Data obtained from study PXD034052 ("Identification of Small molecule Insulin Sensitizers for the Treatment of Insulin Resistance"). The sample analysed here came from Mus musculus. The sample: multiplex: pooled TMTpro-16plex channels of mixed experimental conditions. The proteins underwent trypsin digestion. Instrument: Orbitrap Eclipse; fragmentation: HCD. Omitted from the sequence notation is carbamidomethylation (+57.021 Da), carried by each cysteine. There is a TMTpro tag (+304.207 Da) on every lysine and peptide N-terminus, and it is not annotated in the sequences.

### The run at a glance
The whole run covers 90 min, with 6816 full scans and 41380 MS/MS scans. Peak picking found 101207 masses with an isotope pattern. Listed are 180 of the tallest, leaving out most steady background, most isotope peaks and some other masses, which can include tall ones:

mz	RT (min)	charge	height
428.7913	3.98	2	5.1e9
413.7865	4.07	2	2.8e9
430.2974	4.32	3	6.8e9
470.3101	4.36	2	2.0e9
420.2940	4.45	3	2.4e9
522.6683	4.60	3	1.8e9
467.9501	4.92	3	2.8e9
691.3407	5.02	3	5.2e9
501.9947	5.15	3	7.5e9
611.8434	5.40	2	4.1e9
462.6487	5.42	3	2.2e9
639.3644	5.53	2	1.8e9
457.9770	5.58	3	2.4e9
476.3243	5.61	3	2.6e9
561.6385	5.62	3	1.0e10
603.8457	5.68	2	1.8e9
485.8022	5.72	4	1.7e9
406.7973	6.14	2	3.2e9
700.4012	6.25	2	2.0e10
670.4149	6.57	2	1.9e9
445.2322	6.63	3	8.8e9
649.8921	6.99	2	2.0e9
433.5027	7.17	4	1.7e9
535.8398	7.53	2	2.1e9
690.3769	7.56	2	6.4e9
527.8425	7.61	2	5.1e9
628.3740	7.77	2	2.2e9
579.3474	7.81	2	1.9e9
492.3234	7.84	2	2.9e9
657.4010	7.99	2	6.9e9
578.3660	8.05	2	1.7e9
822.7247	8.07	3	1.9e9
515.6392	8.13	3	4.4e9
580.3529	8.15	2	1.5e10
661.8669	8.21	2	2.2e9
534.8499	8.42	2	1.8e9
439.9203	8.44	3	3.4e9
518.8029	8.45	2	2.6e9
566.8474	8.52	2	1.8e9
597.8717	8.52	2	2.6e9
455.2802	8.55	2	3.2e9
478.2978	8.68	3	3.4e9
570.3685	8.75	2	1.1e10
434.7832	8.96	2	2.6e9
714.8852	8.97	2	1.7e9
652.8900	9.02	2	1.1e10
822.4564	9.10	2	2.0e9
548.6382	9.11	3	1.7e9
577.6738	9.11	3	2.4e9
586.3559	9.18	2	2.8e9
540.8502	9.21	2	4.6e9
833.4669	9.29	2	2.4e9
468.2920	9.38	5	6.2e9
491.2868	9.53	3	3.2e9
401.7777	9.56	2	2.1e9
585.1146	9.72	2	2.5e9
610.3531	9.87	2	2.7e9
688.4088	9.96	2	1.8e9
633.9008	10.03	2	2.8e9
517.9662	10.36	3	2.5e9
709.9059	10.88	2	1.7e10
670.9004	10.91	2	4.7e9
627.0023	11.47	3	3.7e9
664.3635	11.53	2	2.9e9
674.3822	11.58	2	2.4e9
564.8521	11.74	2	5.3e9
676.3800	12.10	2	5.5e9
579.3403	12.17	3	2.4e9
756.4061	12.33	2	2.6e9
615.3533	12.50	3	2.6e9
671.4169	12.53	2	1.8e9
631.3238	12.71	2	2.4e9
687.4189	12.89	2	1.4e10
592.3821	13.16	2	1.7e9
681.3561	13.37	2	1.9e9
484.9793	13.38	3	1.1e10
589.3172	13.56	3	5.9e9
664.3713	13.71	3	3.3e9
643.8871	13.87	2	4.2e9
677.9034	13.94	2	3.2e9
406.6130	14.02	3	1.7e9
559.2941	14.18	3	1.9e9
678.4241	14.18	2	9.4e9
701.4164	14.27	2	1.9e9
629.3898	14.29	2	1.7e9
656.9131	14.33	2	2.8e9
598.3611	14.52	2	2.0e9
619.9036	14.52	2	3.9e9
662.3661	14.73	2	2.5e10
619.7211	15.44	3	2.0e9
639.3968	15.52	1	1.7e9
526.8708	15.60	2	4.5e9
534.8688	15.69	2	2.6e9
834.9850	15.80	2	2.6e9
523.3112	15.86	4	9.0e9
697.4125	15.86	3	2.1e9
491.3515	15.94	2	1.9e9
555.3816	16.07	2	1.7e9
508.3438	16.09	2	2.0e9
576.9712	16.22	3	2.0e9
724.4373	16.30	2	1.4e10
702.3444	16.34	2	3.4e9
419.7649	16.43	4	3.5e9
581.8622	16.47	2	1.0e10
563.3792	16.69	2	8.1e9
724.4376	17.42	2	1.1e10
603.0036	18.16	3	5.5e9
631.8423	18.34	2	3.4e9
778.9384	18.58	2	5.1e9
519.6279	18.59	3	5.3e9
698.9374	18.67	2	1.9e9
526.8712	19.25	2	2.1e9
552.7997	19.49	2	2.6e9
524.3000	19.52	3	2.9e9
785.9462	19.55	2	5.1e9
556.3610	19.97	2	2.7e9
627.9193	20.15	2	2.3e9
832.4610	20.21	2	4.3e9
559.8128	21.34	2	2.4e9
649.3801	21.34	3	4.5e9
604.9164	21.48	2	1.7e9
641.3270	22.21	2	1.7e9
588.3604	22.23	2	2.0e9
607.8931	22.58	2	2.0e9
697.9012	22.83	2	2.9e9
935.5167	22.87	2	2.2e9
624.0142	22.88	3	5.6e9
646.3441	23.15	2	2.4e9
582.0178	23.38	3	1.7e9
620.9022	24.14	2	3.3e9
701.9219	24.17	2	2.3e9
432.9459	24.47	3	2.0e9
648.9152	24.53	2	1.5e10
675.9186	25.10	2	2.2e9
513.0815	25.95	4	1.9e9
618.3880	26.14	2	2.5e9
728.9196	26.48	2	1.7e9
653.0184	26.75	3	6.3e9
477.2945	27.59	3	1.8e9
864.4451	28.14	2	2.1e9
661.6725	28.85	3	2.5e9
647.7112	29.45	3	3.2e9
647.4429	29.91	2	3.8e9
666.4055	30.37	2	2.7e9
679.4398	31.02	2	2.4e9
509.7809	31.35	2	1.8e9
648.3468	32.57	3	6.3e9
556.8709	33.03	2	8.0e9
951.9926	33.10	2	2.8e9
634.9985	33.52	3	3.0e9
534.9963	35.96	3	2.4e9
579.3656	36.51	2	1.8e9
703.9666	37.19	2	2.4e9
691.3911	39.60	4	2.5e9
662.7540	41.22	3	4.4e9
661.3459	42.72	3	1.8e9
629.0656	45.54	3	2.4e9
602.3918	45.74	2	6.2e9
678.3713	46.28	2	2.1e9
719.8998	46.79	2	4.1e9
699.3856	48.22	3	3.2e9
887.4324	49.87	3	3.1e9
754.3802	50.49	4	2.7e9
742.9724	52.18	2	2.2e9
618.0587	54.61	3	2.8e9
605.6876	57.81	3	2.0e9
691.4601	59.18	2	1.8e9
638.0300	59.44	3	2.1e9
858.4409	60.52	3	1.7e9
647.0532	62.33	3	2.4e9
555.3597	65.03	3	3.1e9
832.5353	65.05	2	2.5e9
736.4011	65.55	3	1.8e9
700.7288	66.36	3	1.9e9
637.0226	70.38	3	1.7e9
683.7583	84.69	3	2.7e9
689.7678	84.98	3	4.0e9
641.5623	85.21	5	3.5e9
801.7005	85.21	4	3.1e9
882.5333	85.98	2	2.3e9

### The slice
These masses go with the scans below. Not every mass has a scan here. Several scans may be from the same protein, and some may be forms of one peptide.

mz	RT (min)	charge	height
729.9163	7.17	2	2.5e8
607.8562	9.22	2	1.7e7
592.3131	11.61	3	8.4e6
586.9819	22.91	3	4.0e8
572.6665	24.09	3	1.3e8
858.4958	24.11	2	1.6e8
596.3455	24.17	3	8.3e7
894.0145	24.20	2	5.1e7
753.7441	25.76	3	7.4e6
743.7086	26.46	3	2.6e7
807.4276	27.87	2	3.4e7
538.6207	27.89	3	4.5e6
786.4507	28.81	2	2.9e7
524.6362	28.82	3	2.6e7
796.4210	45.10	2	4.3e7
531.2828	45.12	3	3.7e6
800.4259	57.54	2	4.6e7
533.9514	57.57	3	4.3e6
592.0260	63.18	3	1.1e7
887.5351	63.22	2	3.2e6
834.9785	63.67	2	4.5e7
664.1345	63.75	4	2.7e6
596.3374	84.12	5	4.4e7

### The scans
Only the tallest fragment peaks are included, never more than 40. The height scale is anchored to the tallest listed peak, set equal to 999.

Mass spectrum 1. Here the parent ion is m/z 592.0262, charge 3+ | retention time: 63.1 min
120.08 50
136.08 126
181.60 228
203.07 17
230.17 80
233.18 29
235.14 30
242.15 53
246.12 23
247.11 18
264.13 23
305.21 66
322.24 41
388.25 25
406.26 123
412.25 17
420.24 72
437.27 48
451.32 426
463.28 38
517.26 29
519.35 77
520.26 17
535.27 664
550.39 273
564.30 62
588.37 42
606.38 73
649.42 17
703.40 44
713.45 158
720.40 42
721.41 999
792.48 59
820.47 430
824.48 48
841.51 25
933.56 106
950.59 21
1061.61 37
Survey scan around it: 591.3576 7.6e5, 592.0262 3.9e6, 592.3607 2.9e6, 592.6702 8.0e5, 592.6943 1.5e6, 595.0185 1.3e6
Peak identities:
  451.32 y1
  550.39 y2
  713.45 y3
  841.51 y4
  406.26 b1
  519.35 b2
  606.38 b3
  721.41 b4
  820.47 b5
  933.56 b6
  1061.61 b7
  824.48 y4-NH3
  588.37 b3-H2O
  703.40 b4-H2O
  792.48 a5
  203.07 SD internal
  242.15 LQ internal
  136.08 imm Y
  305.21 cleaved tag
Proposed peptide: TLSDVLQYVK (confident)

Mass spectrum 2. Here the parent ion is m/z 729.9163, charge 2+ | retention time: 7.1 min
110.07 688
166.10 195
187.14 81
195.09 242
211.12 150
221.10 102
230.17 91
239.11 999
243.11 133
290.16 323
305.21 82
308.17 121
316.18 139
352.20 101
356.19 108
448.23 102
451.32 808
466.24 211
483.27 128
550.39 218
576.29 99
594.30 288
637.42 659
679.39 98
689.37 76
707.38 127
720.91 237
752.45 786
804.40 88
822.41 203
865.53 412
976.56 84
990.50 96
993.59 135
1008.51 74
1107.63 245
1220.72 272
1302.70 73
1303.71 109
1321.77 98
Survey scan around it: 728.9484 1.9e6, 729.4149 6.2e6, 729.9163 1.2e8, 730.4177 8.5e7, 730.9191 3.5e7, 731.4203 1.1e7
Peak identities: none made
Proposed peptide: unidentified

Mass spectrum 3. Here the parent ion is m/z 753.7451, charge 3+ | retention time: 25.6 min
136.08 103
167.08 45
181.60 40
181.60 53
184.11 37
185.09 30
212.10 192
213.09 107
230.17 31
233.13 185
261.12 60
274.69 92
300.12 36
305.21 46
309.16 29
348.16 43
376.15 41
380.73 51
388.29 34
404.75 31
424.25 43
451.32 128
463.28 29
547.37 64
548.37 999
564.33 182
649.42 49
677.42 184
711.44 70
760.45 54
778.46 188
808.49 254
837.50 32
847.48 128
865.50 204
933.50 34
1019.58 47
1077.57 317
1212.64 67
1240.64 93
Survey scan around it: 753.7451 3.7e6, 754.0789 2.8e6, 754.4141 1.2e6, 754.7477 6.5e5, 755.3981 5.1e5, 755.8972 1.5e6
Peak identities:
  451.32 y1
  548.37 y2
  274.69 y2++
  711.44 y3
  808.49 y4
  404.75 y4++
  1019.58 y6
  463.28 b2
  564.33 b3
  677.42 b4
  778.46 b5
  865.50 b6
  1077.57 b8
  1240.64 b9
  760.45 b5-H2O
  847.48 b6-H2O
  649.42 a4
  837.50 a6
  1212.64 a9
  167.08 SP-H2O internal
  184.11 PN-CO internal
  185.09 SP internal
  212.10 PN internal
  213.09 PD internal
  233.13 YP-CO internal
  261.12 YP internal
  300.12 SPD internal
  309.16 PNP internal
  376.15 PDY internal
  136.08 imm Y
  305.21 cleaved tag
Proposed peptide: TGTITSPDYPNPYPK (confident)

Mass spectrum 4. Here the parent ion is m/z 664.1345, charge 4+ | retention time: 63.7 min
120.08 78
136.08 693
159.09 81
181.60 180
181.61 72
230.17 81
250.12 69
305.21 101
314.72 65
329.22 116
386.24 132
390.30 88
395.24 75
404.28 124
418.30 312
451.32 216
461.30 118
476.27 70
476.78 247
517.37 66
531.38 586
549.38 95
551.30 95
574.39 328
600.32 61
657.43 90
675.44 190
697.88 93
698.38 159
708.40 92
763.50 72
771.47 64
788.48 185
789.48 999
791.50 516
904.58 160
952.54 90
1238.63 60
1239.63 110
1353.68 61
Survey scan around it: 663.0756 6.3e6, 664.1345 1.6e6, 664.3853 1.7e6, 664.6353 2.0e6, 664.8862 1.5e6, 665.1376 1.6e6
Peak identities:
  451.32 y1
  708.40 y3
  697.88 y9++
  418.30 b1
  531.38 b2
  791.50 b4
  904.58 b5
  390.30 a1
  763.50 a4
  136.08 imm Y
  305.21 cleaved tag
Proposed peptide: LLPYLVAANPVNYGRPCK (probable)

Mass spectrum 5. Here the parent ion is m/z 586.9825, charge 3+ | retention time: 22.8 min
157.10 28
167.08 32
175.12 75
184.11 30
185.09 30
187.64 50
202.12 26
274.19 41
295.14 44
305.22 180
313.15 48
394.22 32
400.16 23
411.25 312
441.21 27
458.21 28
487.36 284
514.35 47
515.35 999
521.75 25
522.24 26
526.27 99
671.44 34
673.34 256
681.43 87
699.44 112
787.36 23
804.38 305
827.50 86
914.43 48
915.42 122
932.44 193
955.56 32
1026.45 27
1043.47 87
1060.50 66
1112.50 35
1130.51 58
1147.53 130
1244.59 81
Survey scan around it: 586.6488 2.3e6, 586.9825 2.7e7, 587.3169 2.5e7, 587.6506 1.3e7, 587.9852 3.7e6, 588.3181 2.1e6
Peak identities:
  175.12 y1
  274.19 y2
  411.25 y3
  526.27 y4
  673.34 y5
  804.38 y6
  932.44 y7
  1060.50 y8
  1147.53 y9
  1244.59 y10
  515.35 b2
  699.44 b4
  827.50 b5
  955.56 b6
  394.22 y3-NH3
  787.36 y6-NH3
  914.43 y7-H2O
  915.42 y7-NH3
  458.21 y7-NH3++
  1043.47 y8-NH3
  521.75 y8-H2O++
  522.24 y8-NH3++
  1130.51 y9-NH3
  681.43 b4-H2O
  487.36 a2
  671.44 a4
  157.10 PS-CO internal
  167.08 PS-H2O internal
  185.09 PS internal
  295.14 PSQ-H2O internal
  313.15 PSQ internal
  400.16 FDH internal
  441.21 PSQQ internal
  305.22 cleaved tag
Proposed peptide: PLPSQQMFDHVR (confident)

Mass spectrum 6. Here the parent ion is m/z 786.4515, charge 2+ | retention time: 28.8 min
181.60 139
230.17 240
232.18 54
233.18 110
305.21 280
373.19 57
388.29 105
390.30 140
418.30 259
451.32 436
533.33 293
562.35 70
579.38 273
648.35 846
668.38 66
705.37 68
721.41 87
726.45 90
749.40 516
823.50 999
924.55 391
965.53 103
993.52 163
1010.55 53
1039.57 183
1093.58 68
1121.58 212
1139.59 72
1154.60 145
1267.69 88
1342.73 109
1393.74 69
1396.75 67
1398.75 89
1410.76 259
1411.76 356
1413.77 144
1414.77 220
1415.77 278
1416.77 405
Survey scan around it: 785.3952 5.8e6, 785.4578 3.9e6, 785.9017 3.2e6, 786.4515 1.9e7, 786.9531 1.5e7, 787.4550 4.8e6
Peak identities:
  451.32 y1
  579.38 y2
  726.45 y3
  823.50 y4
  924.55 y5
  1039.57 y6
  1154.60 y7
  418.30 b1
  533.33 b2
  648.35 b3
  749.40 b4
  993.52 b6
  1121.58 b7
  562.35 y2-NH3
  390.30 a1
  721.41 a4
  965.53 a6
  1093.58 a7
  373.19 PFQ internal
  305.21 cleaved tag
Proposed peptide: LDDTPFQK (confident)

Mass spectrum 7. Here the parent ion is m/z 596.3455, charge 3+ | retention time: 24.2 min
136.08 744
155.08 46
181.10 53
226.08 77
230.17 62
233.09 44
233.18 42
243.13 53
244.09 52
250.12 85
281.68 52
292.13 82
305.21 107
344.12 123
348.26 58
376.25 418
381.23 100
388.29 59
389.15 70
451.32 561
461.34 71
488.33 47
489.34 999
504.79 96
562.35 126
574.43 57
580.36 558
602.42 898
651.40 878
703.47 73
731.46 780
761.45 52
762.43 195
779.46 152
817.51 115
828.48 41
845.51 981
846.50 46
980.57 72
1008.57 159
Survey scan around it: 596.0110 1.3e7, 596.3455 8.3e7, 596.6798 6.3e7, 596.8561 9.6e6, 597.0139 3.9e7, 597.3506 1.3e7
Peak identities:
  451.32 y1
  580.36 y2
  651.40 y3
  779.46 y4
  376.25 b1
  489.34 b2
  602.42 b3
  731.46 b4
  845.51 b5
  1008.57 b6
  562.35 y2-H2O
  281.68 y2-H2O++
  761.45 y4-H2O
  762.43 y4-NH3
  381.23 y4-H2O++
  828.48 b5-NH3
  348.26 a1
  461.34 a2
  574.43 a3
  703.47 a4
  817.51 a5
  980.57 a6
  226.08 EN-H2O internal
  243.13 LE internal
  244.09 EN internal
  292.13 YQ internal
  136.08 imm Y
  305.21 cleaved tag
Proposed peptide: AILENYQAEK (confident)

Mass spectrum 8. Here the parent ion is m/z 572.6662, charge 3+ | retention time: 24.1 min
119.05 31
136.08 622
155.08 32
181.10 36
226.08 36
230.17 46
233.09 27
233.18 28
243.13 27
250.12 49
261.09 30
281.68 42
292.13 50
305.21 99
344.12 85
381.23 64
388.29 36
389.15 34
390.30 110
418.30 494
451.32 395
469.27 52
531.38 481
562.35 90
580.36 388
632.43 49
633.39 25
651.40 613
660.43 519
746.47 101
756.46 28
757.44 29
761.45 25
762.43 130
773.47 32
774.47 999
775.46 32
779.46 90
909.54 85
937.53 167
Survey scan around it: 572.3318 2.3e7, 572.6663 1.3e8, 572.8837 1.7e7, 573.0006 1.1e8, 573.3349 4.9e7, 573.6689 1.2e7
Compared with scan 7, the neutral mass is about 71.04 Da lighter. The peaks in common include that scan's y1, y2, y3 and y4. Moved by the same mass: that scan's b2 to 418.30 (b1 here), b3 to 531.38 (b2 here), b4 to 660.43 (b3 here), b5 to 774.47 (b4 here), b6 to 937.53 (b5 here).
Peak identities:
  451.32 y1
  580.36 y2
  651.40 y3
  779.46 y4
  418.30 b1
  531.38 b2
  660.43 b3
  774.47 b4
  937.53 b5
  562.35 y2-H2O
  281.68 y2-H2O++
  633.39 y3-H2O
  761.45 y4-H2O
  762.43 y4-NH3
  381.23 y4-H2O++
  756.46 b4-H2O
  757.44 b4-NH3
  390.30 a1
  632.43 a3
  746.47 a4
  909.54 a5
  243.13 LE internal
  292.13 YQ internal
  136.08 imm Y
  305.21 cleaved tag
Proposed peptide: ILENYQAEK (confident)

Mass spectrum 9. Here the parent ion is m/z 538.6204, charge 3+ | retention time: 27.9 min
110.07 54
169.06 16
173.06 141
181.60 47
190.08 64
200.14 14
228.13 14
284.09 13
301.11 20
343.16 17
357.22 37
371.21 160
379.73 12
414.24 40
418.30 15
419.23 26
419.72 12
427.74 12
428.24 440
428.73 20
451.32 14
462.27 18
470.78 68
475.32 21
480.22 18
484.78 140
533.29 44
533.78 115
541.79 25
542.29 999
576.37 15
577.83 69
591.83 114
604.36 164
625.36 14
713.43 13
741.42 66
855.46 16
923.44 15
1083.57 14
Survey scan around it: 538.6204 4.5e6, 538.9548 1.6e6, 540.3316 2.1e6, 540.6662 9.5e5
Peak identities:
  190.08 y2
  418.30 b1
  475.32 b2
  604.36 b3
  741.42 b4
  371.21 b4++
  855.46 b5
  428.24 b5++
  484.78 b6++
  1083.57 b7
  542.29 b7++
  591.83 b8++
  173.06 y2-NH3
  301.11 y3-H2O
  419.23 b5-H2O++
  419.72 b5-NH3++
  533.29 b7-H2O++
  533.78 b7-NH3++
  576.37 a3
  713.43 a4
  200.14 NI-CO internal
  228.13 NI internal
  343.16 NID internal
  480.22 HNID internal
  110.07 imm H
Proposed peptide: LGEHNIDVLEGN (confident)

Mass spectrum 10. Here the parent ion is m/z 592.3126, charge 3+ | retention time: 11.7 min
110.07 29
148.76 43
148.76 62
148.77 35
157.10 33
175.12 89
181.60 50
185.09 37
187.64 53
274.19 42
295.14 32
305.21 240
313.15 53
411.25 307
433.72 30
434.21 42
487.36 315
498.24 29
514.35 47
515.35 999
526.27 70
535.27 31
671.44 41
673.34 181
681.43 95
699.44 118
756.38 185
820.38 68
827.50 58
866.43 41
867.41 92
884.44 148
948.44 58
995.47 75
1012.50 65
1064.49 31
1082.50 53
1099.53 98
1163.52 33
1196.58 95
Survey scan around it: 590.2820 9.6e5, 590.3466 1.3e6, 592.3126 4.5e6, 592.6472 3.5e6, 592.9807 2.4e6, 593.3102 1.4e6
Against scan 5, this peptide measures about 15.99 Da heavier. Recurring here: scan 5's b2, b4, b5, y1, y2, y3, y4 and y5. Moved by the same mass: scan 5's y6 to 820.38, y7 to 948.44, y9 to 1163.52.
Peak identities:
  175.12 y1
  274.19 y2
  411.25 y3
  526.27 y4
  673.34 y5
  820.38 y6
  948.44 y7
  1163.52 y9
  515.35 b2
  699.44 b4
  827.50 b5
  756.38 y6-CH4SO
  884.44 y7-CH4SO
  1012.50 y8-CH4SO
  1099.53 y9-CH4SO
  1196.58 y10-CH4SO
  681.43 b4-H2O
  487.36 a2
  671.44 a4
  157.10 PS-CO internal
  185.09 PS internal
  295.14 PSQ-H2O internal
  313.15 PSQ internal
  110.07 imm H
  305.21 cleaved tag
Proposed peptide: PLPSQQM(ox)FDHVR (confident)

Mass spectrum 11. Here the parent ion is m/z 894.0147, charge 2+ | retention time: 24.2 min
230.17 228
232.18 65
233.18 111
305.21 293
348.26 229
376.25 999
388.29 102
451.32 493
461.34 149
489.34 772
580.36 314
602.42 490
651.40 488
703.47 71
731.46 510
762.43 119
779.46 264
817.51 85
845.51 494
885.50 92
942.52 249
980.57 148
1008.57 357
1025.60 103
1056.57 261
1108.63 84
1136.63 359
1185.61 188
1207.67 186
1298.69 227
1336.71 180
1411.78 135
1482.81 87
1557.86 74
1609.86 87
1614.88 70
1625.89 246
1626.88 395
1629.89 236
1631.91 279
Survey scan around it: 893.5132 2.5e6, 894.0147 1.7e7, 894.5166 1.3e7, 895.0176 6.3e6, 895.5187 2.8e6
The same neutral mass as scan 7, in a different charge state and at about the same time. The peaks in common include scan 7's b3, b4, b5, b6, y1, y2, y3 and y4.
Peak identities:
  451.32 y1
  580.36 y2
  651.40 y3
  779.46 y4
  942.52 y5
  1056.57 y6
  1185.61 y7
  1298.69 y8
  1411.78 y9
  376.25 b1
  489.34 b2
  602.42 b3
  731.46 b4
  845.51 b5
  1008.57 b6
  1136.63 b7
  1207.67 b8
  1336.71 b9
  762.43 y4-NH3
  348.26 a1
  461.34 a2
  703.47 a4
  817.51 a5
  980.57 a6
  1108.63 a7
  885.50 prec-NH3++
  305.21 cleaved tag
Proposed peptide: AILENYQAEK (confident)

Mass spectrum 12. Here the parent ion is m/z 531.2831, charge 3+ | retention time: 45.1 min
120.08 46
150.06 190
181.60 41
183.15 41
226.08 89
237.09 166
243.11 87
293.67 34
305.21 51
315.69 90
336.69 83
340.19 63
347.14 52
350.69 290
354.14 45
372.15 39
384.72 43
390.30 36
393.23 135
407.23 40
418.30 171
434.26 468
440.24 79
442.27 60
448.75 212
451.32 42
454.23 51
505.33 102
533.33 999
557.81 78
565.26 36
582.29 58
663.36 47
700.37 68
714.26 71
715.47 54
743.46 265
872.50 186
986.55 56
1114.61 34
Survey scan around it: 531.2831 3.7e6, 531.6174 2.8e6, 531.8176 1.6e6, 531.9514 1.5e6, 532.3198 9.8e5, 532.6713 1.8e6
Peak identities:
  150.06 y1
  237.09 y2
  434.26 b1
  533.33 b2
  743.46 b4
  872.50 b5
  986.55 b6
  1114.61 b7
  347.14 y3-H2O
  505.33 a2
  715.47 a4
  243.11 NQ internal
  340.19 PLE internal
  354.14 ENQ-H2O internal
  372.15 ENQ internal
  454.23 PLEN internal
  582.29 PLENQ internal
  305.21 cleaved tag
Proposed peptide: EVPLENQLQSM (confident)

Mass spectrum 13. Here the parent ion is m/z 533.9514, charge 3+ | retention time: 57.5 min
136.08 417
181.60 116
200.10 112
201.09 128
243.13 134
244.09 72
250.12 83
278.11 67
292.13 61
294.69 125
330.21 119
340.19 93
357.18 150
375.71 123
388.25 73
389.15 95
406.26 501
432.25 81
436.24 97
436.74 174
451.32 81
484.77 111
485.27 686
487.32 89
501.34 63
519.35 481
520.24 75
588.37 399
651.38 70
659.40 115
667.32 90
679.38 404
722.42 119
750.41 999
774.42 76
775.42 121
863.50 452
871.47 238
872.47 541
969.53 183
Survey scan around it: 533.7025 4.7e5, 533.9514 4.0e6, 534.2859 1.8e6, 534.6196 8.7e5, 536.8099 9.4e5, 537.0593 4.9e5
Peak identities:
  406.26 b1
  519.35 b2
  679.38 b3
  750.41 b4
  863.50 b5
  200.10 y2-H2O
  201.09 y2-NH3
  501.34 b2-H2O
  651.38 a3
  722.42 a4
  243.13 LE internal
  244.09 EN internal
  250.12 NY-CO internal
  278.11 NY internal
  292.13 YQ internal
  357.18 LEN internal
  520.24 LENY internal
  136.08 imm Y
Proposed peptide: TICAILENYQA (confident)

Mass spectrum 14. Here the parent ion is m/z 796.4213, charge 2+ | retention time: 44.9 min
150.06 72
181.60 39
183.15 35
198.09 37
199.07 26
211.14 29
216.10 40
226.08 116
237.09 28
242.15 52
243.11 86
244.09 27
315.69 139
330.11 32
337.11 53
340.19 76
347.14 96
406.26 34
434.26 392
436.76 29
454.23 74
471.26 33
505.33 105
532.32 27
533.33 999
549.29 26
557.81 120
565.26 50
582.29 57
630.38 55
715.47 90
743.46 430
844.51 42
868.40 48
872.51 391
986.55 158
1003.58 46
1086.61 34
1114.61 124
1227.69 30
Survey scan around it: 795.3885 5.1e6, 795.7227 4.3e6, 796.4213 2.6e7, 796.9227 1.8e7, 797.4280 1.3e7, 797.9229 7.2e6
Same neutral mass as scan 12, at another charge and at about the same time. The peaks in common include scan 12's b1, b2, b4, b5, b6, b7, y1 and y2.
Peak identities:
  150.06 y1
  237.09 y2
  434.26 b1
  533.33 b2
  630.38 b3
  743.46 b4
  872.51 b5
  986.55 b6
  1114.61 b7
  1227.69 b8
  347.14 y3-H2O
  406.26 a1
  505.33 a2
  715.47 a4
  844.51 a5
  1086.61 a7
  183.15 PL-CO internal
  198.09 QS-H2O internal
  211.14 PL internal
  216.10 QS internal
  226.08 EN-H2O internal
  242.15 QL internal
  243.11 NQ internal
  244.09 EN internal
  340.19 PLE internal
  454.23 PLEN internal
  582.29 PLENQ internal
Proposed peptide: EVPLENQLQSM (confident)

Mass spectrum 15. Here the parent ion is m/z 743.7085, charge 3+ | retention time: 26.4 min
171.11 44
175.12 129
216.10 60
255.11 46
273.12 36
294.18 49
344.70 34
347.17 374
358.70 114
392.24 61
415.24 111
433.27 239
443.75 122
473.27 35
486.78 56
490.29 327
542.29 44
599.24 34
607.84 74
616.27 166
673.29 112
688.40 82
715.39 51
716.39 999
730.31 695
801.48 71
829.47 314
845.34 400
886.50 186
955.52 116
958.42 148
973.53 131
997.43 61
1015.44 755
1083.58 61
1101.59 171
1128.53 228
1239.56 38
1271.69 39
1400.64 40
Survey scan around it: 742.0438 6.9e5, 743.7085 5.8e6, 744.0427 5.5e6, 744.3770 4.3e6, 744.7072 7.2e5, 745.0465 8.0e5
Peak identities:
  175.12 y1
  347.17 y3
  616.27 y6
  673.29 y7
  730.31 y8
  845.34 y9
  958.42 y10
  1015.44 y11
  1128.53 y12
  1400.64 y15
  433.27 b1
  490.29 b2
  716.39 b4
  829.47 b5
  886.50 b6
  973.53 b7
  1101.59 b8
  1271.69 b10
  273.12 y2-NH3
  599.24 y6-NH3
  997.43 y11-H2O
  1239.56 y13-NH3
  473.27 b2-NH3
  955.52 b7-H2O
  1083.58 b8-H2O
  688.40 a4
  801.48 a5
  171.11 LG internal
  216.10 SQ internal
Proposed peptide: QGPELGSQLGLDGGPGDGDR (confident)

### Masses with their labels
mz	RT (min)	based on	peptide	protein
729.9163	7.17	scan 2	unassigned	-
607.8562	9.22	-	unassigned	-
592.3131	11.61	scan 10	PLPSQQM(ox)FDHVR	Tmx3
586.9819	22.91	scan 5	PLPSQQMFDHVR	Tmx3
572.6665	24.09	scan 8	ILENYQAEK	Sars1
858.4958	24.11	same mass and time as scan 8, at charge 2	ILENYQAEK	Sars1
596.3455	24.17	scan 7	AILENYQAEK	Sars1
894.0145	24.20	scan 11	AILENYQAEK	Sars1
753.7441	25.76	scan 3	TGTITSPDYPNPYPK	Masp1 (or a close relative)
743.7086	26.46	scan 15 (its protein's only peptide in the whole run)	QGPELGSQLGLDGGPGDGDR	Edc4 (rests on one peptide)
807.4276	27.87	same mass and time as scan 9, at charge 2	LGEHNIDVLEGN	Trypsin (P00761) of Sus scrofa, a contaminant
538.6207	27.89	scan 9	LGEHNIDVLEGN	Trypsin (P00761) of Sus scrofa, a contaminant
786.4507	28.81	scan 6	LDDTPFQK	Tsr3
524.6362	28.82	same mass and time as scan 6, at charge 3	LDDTPFQK	Tsr3
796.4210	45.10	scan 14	EVPLENQLQSM	Sars1
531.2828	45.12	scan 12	EVPLENQLQSM	Sars1
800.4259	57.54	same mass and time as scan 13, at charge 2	TICAILENYQA	Sars1
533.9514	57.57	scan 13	TICAILENYQA	Sars1
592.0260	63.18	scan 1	TLSDVLQYVK	Masp1 (or a close relative)
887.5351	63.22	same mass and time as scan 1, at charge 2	TLSDVLQYVK	Masp1 (or a close relative)
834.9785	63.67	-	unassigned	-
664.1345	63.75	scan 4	LLPYLVAANPVNYGRPCK	Tsr3
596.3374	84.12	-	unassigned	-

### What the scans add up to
- Scans 1 and 3: 2 peptides of Isoform 2 of Mannan-binding lectin serine protease 1 (Masp1, P98064-2). These scans cover residues 199-213 and 617-626 of its 733 residues. Each could also come from a close relative.
- Scans 4 and 6: 2 peptides of 18S rRNA aminocarboxypropyltransferase (Tsr3, Q5HZH2). These scans cover residues 129-136 and 144-161 of its 323 residues.
- Scans 7, 8, 11, 12, 13 and 14: 4 peptides of Serine--tRNA ligase, cytoplasmic (Sars1, P26638). These scans cover residues 436-448 and 497-507 of its 512 residues.